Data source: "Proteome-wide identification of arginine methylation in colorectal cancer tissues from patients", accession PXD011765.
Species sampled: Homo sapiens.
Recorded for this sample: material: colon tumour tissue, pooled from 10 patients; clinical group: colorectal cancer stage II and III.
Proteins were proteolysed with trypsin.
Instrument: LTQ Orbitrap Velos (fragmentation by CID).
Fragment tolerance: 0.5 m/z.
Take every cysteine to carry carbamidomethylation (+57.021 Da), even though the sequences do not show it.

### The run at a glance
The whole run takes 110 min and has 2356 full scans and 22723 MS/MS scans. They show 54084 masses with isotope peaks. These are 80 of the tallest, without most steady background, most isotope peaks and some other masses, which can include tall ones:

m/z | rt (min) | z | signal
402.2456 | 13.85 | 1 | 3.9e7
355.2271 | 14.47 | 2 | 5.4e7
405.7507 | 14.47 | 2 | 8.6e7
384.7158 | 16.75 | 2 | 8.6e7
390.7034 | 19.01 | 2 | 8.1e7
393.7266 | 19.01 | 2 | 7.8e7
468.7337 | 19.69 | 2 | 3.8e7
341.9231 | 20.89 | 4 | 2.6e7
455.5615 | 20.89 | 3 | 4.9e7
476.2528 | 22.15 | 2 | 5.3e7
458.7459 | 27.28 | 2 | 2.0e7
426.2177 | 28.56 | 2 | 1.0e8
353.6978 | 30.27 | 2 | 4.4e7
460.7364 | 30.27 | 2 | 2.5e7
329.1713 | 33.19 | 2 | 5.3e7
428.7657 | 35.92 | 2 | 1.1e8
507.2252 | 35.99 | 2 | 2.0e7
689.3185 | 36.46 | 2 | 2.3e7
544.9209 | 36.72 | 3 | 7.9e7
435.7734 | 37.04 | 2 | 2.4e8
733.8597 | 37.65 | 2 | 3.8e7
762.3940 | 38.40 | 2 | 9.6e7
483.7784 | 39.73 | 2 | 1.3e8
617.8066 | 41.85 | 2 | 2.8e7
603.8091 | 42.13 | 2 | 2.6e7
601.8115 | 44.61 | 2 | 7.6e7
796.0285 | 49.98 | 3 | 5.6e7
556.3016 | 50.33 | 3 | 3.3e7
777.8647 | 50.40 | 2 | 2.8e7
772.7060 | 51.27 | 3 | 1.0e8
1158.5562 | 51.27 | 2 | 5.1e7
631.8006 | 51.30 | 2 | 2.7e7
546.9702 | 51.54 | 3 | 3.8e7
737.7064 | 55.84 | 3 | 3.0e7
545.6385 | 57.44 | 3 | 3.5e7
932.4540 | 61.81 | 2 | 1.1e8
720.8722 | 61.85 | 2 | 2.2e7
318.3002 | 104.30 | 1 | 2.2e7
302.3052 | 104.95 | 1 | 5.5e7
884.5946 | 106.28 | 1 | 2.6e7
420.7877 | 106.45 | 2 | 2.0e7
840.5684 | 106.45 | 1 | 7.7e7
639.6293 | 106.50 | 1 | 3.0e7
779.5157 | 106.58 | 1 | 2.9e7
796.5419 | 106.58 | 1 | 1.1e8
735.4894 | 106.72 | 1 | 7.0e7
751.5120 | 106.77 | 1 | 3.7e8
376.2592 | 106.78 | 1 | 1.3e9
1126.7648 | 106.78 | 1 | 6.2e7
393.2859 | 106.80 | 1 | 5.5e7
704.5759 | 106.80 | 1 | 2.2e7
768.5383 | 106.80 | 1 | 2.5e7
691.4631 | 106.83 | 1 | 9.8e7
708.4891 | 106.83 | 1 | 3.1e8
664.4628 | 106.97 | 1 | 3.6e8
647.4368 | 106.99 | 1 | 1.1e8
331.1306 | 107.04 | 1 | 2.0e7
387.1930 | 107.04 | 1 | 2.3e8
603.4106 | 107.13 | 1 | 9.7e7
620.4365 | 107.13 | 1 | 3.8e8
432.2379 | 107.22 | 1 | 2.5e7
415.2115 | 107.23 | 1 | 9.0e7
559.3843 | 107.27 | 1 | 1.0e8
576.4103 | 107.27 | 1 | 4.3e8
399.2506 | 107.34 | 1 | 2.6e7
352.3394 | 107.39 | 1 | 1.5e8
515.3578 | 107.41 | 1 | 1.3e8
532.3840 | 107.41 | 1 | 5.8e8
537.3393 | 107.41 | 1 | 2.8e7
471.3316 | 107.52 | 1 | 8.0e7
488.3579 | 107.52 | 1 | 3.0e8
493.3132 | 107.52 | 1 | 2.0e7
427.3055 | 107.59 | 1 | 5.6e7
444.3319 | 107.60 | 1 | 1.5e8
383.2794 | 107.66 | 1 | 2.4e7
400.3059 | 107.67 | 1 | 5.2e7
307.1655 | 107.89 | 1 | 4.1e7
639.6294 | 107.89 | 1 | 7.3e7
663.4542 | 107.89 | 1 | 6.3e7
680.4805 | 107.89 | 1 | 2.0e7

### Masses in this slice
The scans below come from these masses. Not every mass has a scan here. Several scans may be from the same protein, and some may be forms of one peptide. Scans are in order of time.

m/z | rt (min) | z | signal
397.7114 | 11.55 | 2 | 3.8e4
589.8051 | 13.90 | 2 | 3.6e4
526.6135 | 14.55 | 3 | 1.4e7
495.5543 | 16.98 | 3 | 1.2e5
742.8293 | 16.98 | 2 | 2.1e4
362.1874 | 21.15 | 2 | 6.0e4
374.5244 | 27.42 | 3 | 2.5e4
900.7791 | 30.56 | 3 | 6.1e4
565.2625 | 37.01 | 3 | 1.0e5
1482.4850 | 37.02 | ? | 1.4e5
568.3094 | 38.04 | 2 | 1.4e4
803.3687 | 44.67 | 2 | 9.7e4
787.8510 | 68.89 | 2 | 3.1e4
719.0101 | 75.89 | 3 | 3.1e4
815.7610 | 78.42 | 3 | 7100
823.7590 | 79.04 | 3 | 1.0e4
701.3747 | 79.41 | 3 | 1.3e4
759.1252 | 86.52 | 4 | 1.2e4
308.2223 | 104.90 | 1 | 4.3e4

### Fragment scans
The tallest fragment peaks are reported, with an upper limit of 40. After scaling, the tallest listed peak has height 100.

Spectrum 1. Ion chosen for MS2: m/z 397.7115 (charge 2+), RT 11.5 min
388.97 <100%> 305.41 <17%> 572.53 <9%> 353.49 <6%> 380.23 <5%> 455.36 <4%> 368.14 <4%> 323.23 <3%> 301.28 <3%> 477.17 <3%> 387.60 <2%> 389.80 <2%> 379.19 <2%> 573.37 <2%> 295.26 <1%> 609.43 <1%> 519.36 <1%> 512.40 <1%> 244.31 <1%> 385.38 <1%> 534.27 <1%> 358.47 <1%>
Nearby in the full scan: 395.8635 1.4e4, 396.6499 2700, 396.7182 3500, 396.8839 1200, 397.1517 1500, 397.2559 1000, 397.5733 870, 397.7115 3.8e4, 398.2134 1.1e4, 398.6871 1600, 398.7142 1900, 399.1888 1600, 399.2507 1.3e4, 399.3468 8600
Fragment annotation: 301.28 -> y3; 455.36 -> y5; 305.41 -> y7^2+; 323.23 -> b4-NH3; 388.97 -> parent-H2O^2+
Leading candidate: QGPGPGGPK
Match probability: 0.95
Also possible: n/a

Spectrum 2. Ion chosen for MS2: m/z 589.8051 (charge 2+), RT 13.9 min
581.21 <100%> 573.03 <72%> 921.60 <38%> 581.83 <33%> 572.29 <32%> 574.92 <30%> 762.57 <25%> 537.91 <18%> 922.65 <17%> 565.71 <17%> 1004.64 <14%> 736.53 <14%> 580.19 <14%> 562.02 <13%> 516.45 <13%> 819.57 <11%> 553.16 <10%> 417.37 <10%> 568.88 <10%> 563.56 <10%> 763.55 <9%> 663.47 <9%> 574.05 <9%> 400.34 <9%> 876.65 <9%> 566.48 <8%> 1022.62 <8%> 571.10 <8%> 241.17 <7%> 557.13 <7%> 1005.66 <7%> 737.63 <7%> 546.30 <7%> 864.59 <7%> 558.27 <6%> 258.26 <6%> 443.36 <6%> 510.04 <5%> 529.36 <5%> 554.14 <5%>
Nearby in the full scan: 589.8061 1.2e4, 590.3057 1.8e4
Fragment annotation: 417.37 -> y4; 516.45 -> y5; 736.53 -> y7; 864.59 -> y8; 921.60 -> y9; 546.30 -> y10^2+; 258.26 -> b2; 443.36 -> b4; 663.47 -> b6; 762.57 -> b7; 819.57 -> b8; 876.65 -> b9; 1004.64 -> b10; 400.34 -> y4-NH3; 241.17 -> b2-NH3; 581.21 -> parent-H2O^2+; 737.63 -> y7 M+1; 763.55 -> b7 M+1; 922.65 -> y9 M+1; 1005.66 -> b10 M+1
Leading candidate: SR[+14.0157]GQGYVGGQR
Match probability: 0.99
Also possible: n/a

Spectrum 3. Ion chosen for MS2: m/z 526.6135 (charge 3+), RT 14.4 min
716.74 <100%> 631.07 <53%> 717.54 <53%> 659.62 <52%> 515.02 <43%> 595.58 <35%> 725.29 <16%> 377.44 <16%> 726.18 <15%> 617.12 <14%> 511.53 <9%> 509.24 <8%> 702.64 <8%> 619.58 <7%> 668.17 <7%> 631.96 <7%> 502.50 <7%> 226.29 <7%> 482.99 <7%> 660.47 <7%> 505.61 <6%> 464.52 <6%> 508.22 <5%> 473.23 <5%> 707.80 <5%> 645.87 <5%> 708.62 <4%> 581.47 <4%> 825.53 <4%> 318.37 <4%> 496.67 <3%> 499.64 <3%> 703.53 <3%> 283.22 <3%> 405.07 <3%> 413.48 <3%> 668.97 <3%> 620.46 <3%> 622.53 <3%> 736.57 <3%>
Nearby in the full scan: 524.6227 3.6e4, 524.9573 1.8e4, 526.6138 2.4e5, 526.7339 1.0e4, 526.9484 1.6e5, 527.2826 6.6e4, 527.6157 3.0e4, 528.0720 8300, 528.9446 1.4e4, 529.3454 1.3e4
Fragment annotation: 318.37 -> y3; 825.53 -> y9; 619.58 -> y14^2+; 377.44 -> b8^2+; 511.53 -> b11^2+; 595.58 -> b13^2+; 631.07 -> b14^2+; 659.62 -> b15^2+; 716.74 -> b16^2+; 508.22 -> b6-H2O; 509.24 -> b6-NH3
Leading candidate: [+42.0106]-AGR[+14.0157]GGAARPNGPAAGNK
Match probability: 0.80
Also possible: [+42.0106]-AGRGGAAR[+14.0157]PNGPAAGNK (0.15)
The doubt is over which residue is modified.

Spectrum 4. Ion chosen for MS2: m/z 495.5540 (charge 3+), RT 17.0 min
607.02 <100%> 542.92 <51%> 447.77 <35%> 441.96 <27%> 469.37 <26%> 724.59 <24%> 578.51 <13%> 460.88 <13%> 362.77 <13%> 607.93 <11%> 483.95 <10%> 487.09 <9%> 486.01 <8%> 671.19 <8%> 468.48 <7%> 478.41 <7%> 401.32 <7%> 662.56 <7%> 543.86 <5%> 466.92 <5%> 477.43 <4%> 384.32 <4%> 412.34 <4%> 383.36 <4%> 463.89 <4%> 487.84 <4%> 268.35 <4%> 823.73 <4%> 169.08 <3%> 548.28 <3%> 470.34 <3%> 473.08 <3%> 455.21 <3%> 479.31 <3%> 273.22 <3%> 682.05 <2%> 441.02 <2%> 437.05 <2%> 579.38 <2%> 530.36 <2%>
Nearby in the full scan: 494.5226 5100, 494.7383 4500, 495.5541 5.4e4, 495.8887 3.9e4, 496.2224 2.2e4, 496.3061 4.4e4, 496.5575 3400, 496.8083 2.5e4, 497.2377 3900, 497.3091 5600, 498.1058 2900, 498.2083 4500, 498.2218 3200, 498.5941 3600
Fragment annotation: 469.37 -> y8^2+; 542.92 -> y9^2+; 578.51 -> y10^2+; 607.02 -> y11^2+; 671.19 -> y12^2+; 447.77 -> y12^3+; 273.22 -> b3; 401.32 -> b5; 548.28 -> b6
Leading candidate: SGQGAFGNM[+15.9949]CR[+14.0157]GGR
Match probability: 0.90
Also possible: SGQGAFGNM[+15.9949]CRGGR[+14.0157] (0.10)
The doubt is over which residue is modified.

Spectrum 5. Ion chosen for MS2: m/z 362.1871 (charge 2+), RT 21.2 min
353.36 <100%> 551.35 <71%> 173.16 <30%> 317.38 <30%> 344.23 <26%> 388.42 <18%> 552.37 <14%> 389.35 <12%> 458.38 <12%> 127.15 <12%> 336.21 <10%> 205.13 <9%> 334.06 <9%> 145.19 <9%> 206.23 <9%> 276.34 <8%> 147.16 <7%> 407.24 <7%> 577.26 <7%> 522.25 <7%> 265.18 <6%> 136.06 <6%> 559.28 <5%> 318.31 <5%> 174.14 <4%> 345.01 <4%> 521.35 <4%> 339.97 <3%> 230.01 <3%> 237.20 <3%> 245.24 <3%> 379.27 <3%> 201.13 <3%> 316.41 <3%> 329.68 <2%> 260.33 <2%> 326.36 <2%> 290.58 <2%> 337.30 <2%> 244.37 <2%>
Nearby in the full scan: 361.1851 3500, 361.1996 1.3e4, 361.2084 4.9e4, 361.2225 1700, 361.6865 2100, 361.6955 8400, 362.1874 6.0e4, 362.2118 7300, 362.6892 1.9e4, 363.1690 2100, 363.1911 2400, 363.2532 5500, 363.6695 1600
Fragment annotation: 147.16 -> y1; 260.33 -> y2; 317.38 -> y3; 388.42 -> y4; 551.35 -> y5; 276.34 -> y5^2+; 334.06 -> y6^2+; 173.16 -> b2; 336.21 -> b3; 407.24 -> b4; 577.26 -> b6; 559.28 -> b6-H2O; 145.19 -> a2; 379.27 -> a4; 353.36 -> parent-H2O^2+; 136.06 -> immonium Y; 552.37 -> y5 M+1
Leading candidate: GDYAGIK
Match probability: 0.99
Also possible: n/a

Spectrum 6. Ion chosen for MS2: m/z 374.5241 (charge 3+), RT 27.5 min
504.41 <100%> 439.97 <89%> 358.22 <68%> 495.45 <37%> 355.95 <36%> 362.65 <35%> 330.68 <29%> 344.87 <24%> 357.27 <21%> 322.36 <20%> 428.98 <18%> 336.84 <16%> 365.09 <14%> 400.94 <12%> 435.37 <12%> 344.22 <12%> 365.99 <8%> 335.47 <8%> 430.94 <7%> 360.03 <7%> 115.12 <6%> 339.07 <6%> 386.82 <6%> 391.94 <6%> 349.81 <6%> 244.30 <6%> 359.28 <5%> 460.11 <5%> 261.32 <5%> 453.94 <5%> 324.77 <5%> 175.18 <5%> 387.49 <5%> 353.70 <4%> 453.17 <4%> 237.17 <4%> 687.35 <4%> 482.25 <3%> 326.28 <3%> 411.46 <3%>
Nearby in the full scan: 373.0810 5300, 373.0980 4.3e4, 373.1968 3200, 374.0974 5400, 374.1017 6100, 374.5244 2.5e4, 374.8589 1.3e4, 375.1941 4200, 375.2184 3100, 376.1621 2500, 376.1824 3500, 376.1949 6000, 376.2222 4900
Fragment annotation: 175.18 -> y1; 322.36 -> y2; 435.37 -> y3; 439.97 -> y7^2+; 504.41 -> y8^2+; 336.84 -> y8^3+; 355.95 -> y9^3+; 115.12 -> b2; 244.30 -> b3; 687.35 -> b7; 344.22 -> b7^2+; 400.94 -> b8^2+; 495.45 -> y8-H2O^2+
Leading candidate: GGEGKEELFR
Match probability: 0.99
Also possible: n/a

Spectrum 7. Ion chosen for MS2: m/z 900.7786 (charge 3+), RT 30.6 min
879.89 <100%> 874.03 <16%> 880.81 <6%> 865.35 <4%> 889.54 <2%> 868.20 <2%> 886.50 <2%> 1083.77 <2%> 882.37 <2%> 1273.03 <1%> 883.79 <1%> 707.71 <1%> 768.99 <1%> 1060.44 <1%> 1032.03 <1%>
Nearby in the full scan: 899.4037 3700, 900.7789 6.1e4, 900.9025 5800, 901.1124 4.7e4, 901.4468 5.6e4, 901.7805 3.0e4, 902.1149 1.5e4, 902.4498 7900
Fragment annotation: no assignments
Leading candidate: none found

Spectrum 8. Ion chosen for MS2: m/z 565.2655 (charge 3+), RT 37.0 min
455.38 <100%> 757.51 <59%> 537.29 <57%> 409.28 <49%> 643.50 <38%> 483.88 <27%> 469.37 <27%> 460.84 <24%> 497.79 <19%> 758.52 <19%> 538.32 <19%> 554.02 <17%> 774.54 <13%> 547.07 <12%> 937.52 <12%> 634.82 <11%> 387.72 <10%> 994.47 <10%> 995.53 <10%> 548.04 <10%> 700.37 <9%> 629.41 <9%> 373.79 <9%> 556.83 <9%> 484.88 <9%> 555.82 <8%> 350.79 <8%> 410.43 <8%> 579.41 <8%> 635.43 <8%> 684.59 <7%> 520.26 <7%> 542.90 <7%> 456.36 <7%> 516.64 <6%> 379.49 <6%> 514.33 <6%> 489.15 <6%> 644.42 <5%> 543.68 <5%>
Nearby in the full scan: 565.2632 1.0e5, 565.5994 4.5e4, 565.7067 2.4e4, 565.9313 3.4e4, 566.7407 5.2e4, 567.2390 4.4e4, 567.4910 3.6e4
Fragment annotation: 409.28 -> y3; 537.29 -> y4; 700.37 -> y5; 350.79 -> y5^2+; 757.51 -> y6; 379.49 -> y6^2+; 684.59 -> y10^2+; 774.54 -> b5; 387.72 -> b5^2+; 937.52 -> b6; 994.47 -> b7; 497.79 -> b7^2+; 579.41 -> b8^2+; 643.50 -> b9^2+; 520.26 -> y4-NH3; 469.37 -> b6^2+ or a3; 410.43 -> y3 M+1; 538.32 -> y4 M+1; 758.52 -> y6 M+1
Leading candidate: YYR[+14.0157]NYYGYQGYR[+14.0157]
Match probability: 0.85
Also possible: n/a

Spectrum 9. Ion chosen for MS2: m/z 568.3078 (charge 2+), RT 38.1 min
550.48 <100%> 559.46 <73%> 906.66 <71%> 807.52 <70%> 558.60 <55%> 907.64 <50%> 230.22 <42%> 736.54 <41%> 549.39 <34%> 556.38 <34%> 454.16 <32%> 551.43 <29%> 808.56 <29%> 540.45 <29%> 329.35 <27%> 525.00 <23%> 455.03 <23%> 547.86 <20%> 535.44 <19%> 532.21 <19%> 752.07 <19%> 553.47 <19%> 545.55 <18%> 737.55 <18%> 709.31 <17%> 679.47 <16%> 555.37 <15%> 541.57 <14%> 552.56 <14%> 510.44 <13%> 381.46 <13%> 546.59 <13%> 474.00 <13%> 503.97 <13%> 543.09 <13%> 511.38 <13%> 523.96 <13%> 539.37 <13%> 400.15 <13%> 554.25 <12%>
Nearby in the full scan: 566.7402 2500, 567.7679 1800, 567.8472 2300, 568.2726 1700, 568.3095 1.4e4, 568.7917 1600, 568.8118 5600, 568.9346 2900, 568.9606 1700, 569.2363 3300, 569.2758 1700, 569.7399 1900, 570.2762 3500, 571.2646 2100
Fragment annotation: 381.46 -> y3; 679.47 -> y6; 736.54 -> y7; 807.52 -> y8; 906.66 -> y9; 454.16 -> y9^2+; 230.22 -> b2; 329.35 -> b3; 559.46 -> parent-H2O^2+; 808.56 -> y8 M+1; 907.64 -> y9 M+1
Leading candidate: TQVAGGQLSFK
Match probability: 0.70
Also possible: n/a

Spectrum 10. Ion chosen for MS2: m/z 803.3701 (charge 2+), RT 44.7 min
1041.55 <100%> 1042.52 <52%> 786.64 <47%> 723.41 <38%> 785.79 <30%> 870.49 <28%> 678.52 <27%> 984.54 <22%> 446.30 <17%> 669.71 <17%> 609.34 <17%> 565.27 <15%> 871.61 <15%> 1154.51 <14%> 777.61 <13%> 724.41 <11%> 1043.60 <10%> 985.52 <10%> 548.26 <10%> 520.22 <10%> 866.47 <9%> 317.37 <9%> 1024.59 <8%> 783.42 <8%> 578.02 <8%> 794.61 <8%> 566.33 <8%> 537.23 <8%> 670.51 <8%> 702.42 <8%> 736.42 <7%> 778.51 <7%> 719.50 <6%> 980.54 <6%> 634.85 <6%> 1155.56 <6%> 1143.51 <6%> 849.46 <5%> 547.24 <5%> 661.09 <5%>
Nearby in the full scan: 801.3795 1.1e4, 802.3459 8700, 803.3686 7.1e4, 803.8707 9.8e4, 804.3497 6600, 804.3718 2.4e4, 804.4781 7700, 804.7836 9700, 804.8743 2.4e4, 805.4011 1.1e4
Fragment annotation: 317.37 -> y2; 446.30 -> y3; 609.34 -> y4; 723.41 -> y5; 870.49 -> y6; 984.54 -> y7; 1041.55 -> y8; 1154.51 -> y9; 578.02 -> y9^2+; 634.85 -> y10^2+; 678.52 -> y11^2+; 565.27 -> b5; 736.42 -> b7; 1024.59 -> y8-NH3; 547.24 -> b5-H2O; 548.26 -> b5-NH3; 719.50 -> b7-NH3; 866.47 -> b8-NH3; 980.54 -> b9-NH3; 1143.51 -> b10-NH3; 537.23 -> a5; 794.61 -> parent-H2O^2+; 724.41 -> y5 M+1; 871.61 -> y6 M+1; 985.52 -> y7 M+1; 1042.52 -> y8 M+1; 1155.56 -> y9 M+1
Leading candidate: YSSNLGNFNYEQR[+14.0157]
Match probability: 0.98
Also possible: n/a

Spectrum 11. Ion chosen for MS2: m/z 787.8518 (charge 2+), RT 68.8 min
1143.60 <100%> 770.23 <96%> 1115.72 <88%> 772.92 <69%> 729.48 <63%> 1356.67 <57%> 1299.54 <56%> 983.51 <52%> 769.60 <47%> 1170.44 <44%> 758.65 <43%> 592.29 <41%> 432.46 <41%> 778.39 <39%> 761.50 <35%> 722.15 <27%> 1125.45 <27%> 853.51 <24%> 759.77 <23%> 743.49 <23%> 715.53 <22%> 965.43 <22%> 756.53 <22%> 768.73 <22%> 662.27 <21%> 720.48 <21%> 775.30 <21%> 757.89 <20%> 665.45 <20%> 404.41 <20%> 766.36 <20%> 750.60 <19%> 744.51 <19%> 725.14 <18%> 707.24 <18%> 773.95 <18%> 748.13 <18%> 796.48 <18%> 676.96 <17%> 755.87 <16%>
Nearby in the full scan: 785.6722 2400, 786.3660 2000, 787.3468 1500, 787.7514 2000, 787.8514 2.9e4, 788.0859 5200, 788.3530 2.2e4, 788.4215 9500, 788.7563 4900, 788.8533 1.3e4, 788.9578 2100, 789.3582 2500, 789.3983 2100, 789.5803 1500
Fragment annotation: 665.45 -> y6; 722.15 -> y7; 983.51 -> y10; 1143.60 -> y11; 1299.54 -> y13; 432.46 -> b5; 592.29 -> b6; 796.48 -> b8; 853.51 -> b9; 1170.44 -> b12; 1356.67 -> b14; 965.43 -> y10-H2O; 1125.45 -> y11-H2O; 404.41 -> a5
Leading candidate: GFAGVCGFGGPYGETV
Match probability: 0.99
Also possible: n/a

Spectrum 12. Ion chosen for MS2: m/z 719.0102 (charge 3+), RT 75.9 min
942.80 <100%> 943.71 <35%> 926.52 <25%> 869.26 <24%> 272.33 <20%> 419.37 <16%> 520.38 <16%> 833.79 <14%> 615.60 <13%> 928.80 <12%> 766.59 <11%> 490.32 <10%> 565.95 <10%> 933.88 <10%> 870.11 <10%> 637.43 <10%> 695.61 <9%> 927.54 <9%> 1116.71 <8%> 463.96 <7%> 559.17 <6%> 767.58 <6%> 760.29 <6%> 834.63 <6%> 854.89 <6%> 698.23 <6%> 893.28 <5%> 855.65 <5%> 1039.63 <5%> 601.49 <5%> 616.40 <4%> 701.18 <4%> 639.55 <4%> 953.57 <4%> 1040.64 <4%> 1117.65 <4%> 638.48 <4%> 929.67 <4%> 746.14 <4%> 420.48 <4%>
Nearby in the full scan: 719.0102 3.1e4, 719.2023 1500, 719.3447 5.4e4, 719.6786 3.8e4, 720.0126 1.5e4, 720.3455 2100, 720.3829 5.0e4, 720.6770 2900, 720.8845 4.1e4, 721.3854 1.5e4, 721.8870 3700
Fragment annotation: 272.33 -> y2; 419.37 -> y3; 490.32 -> y4; 637.43 -> y5; 766.59 -> y6; 926.52 -> y7; 463.96 -> y7^2+; 1039.63 -> y8; 520.38 -> y8^2+; 854.89 -> y13^2+; 953.57 -> b8; 1116.71 -> b9; 559.17 -> b9^2+; 615.60 -> b10^2+; 695.61 -> b11^2+; 833.79 -> b13^2+; 869.26 -> b14^2+; 942.80 -> b15^2+; 420.48 -> y3 M+1; 638.48 -> y5 M+1; 767.58 -> y6 M+1; 927.54 -> y7 M+1; 1117.65 -> b9 M+1
Leading candidate: VPHIPFDFYLCEM[+15.9949]AFPR
Match probability: 0.99
Also possible: n/a

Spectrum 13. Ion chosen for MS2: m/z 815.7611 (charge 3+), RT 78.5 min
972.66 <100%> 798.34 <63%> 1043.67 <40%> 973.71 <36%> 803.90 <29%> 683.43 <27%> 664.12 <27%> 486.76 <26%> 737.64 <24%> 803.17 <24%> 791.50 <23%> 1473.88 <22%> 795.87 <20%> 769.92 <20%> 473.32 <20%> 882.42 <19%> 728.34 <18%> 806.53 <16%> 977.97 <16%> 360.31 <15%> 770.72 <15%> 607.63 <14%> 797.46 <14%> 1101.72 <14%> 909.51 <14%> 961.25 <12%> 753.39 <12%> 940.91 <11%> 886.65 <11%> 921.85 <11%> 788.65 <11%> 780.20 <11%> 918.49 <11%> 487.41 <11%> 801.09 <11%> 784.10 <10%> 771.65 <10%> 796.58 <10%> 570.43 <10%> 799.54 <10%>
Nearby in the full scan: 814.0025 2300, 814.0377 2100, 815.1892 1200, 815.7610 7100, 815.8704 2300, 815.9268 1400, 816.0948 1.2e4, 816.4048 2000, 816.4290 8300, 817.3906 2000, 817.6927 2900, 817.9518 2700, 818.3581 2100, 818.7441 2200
Fragment annotation: 360.31 -> y3; 473.32 -> y4; 972.66 -> y9; 1101.72 -> y10; 882.42 -> y17^2+; 570.43 -> b6; 683.43 -> b7; 1473.88 -> b15; 737.64 -> b15^2+; 1043.67 -> b21^2+; 801.09 -> y15-H2O^2+; 607.63 -> b13-H2O^2+; 664.12 -> b14-H2O^2+; 753.39 -> y14^2+ or b8-NH3; 973.71 -> y9 M+1
Leading candidate: PASSNLLSGLM[+15.9949]GSLEPTTSLLGQR
Match probability: 0.90
Also possible: n/a

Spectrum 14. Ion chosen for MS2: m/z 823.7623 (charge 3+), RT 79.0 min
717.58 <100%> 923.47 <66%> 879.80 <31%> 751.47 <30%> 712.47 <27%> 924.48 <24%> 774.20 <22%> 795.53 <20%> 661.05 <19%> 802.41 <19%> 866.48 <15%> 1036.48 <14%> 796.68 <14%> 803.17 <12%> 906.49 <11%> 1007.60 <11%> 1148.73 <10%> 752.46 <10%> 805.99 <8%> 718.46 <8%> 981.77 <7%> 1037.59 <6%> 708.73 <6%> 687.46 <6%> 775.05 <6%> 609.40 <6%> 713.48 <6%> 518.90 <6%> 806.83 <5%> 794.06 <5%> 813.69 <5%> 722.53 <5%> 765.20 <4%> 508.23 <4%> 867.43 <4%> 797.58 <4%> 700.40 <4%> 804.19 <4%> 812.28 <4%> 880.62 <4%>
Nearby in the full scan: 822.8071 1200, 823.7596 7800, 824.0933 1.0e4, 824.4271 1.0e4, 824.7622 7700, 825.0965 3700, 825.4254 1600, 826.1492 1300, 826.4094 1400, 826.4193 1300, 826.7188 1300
Fragment annotation: 751.47 -> y6; 866.48 -> y7; 923.47 -> y8; 1036.48 -> y9; 518.90 -> y9^2+; 879.80 -> y16^2+; 981.77 -> y18^2+; 508.23 -> b5; 712.47 -> b7; 661.05 -> b13^2+; 717.58 -> b14^2+; 774.20 -> b15^2+; 802.41 -> b16^2+; 906.49 -> y8-NH3; 795.53 -> b8-H2O; 713.48 -> b7 M+1; 752.46 -> y6 M+1; 867.43 -> y7 M+1; 924.48 -> y8 M+1; 1037.59 -> y9 M+1
Leading candidate: IPSPIGFTPGPQQLLGDPFQGM[+15.9949]R
Match probability: 0.90
Also possible: n/a

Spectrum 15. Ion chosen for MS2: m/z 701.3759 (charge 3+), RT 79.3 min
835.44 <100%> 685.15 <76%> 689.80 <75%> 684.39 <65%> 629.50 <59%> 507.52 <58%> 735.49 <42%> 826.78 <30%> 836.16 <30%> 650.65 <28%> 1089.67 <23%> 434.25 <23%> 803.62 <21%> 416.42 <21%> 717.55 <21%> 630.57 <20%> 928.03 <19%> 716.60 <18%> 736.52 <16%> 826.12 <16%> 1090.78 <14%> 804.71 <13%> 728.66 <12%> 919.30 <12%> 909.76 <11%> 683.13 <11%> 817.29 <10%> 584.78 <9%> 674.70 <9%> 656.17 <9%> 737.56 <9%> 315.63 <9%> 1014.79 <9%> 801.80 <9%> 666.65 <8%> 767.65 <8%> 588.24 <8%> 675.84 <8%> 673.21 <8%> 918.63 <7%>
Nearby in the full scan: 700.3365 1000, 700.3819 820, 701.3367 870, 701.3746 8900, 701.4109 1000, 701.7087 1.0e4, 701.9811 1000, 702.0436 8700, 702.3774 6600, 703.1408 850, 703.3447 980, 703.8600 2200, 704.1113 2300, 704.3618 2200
Fragment annotation: 629.50 -> y5; 716.60 -> y6; 803.62 -> y7; 507.52 -> y9^2+; 684.39 -> y13^2+; 434.25 -> b5; 588.24 -> b7; 735.49 -> b8; 1089.67 -> b12; 650.65 -> b14^2+; 826.12 -> y16-H2O^2+; 918.63 -> y19-H2O^2+; 717.55 -> b8-H2O; 728.66 -> b16-H2O^2+; 826.78 -> b18-H2O^2+ or y16-NH3^2+; 835.44 -> b18^2+ or y16^2+; 630.57 -> y5 M+1; 736.52 -> b8 M+1; 804.71 -> y7 M+1; 1090.78 -> b12 M+1
Leading candidate: TFGGAPGFPLGSPLSSPVFPR[+14.0157]
Match probability: 0.90
Also possible: n/a

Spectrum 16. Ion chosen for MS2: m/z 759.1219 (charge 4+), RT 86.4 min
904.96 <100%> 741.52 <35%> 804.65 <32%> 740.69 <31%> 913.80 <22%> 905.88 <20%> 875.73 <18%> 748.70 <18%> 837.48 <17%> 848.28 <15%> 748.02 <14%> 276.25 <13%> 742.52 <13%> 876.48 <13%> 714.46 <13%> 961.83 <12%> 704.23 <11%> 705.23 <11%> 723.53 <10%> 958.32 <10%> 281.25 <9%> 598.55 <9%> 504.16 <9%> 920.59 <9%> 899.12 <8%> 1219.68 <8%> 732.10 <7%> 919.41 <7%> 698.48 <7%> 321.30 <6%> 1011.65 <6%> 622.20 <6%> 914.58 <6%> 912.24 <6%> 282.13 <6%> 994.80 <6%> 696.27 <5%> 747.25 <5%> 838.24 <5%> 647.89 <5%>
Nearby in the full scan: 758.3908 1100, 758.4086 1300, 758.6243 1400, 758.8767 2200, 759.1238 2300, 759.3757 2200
Fragment annotation: 276.25 -> y2; 598.55 -> y11^2+; 647.89 -> y12^2+; 748.02 -> y14^2+; 848.28 -> y16^2+; 912.24 -> y17^2+; 961.83 -> y18^2+; 837.48 -> y23^3+; 904.96 -> y25^3+; 958.32 -> y26^3+; 321.30 -> b2; 622.20 -> b5; 919.41 -> b16^2+; 714.46 -> y6-H2O; 804.65 -> y15^2+ or y22^3+
Leading candidate: CCSDVFN[+0.9840]QVVKSISIVGSYVGNRADTR isolated at M+1
Match probability: 0.50
Also possible: CCSDVFNQVVKSISIVGSYVGNRADTR isolated at M+2 (0.20); CCSDVFNQ[+0.9840]VVKSISIVGSYVGNRADTR isolated at M+1 (0.15); CCSDVFNQVVKSISIVGSYVGN[+0.9840]RADTR isolated at M+1 (0.10)
Either deamidation, or the instrument picked a heavier isotope.

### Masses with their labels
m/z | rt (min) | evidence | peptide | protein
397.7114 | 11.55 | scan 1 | QGPGPGGPK | SFPQ
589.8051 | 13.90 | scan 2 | SR[+14.0157]GQGYVGGQR | HNRNPUL2
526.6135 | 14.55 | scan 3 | [+42.0106]-AGR[+14.0157]GGAARPNGPAAGNK (site uncertain) | RAB5C
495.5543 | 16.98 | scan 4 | SGQGAFGNM[+15.9949]CR[+14.0157]GGR (site uncertain) | RPL4
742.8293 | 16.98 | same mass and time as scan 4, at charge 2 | SGQGAFGNM[+15.9949]CR[+14.0157]GGR (site uncertain) | RPL4
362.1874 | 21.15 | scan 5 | GDYAGIK | ADH1 of Saccharomyces cerevisiae, a contaminant
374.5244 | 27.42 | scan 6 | GGEGKEELFR | ADH1 of Saccharomyces cerevisiae, a contaminant
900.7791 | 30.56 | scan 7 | unlabelled | -
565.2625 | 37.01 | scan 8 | YYR[+14.0157]NYYGYQGYR[+14.0157] | HNRNPUL2
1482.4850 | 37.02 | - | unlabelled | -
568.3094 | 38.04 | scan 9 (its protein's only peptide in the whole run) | TQVAGGQLSFK (uncertain) | RANGAP1, if the peptide is right (rests on one peptide)
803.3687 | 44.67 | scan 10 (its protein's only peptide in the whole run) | YSSNLGNFNYEQR[+14.0157] | API5 (rests on one peptide)
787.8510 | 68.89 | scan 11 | GFAGVCGFGGPYGETV | FAM120A
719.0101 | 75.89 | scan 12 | VPHIPFDFYLCEM[+15.9949]AFPR | ILF2
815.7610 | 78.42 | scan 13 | PASSNLLSGLM[+15.9949]GSLEPTTSLLGQR | EIF4ENIF1
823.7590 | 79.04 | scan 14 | IPSPIGFTPGPQQLLGDPFQGM[+15.9949]R | EIF4ENIF1
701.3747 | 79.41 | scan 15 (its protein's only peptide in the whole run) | TFGGAPGFPLGSPLSSPVFPR[+14.0157] | DES (rests on one peptide)
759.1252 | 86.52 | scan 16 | CCSDVFN[+0.9840]QVVKSISIVGSYVGNRADTR isolated at M+1 (uncertain) | ADH1 of Saccharomyces cerevisiae, a contaminant
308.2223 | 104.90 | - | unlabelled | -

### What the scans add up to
- Scans 2 and 8: 2 peptides of Heterogeneous nuclear ribonucleoprotein U-like protein 2 (HNRNPUL2, Q1KMD3). These scans cover residues 655-665 and 736-747 of its 747 residues.
- Scans 5, 6 and 16: 3 peptides of Alcohol dehydrogenase 1 (ADH1, P00330, Saccharomyces cerevisiae), a common contaminant. These scans cover residues 86-92, 203-212 and 277-303 of its 348 residues.
- Scans 13 and 14: 2 peptides of Eukaryotic translation initiation factor 4E transporter (EIF4ENIF1, Q9NRA8). These scans cover residues 538-561 and 585-607 of its 985 residues.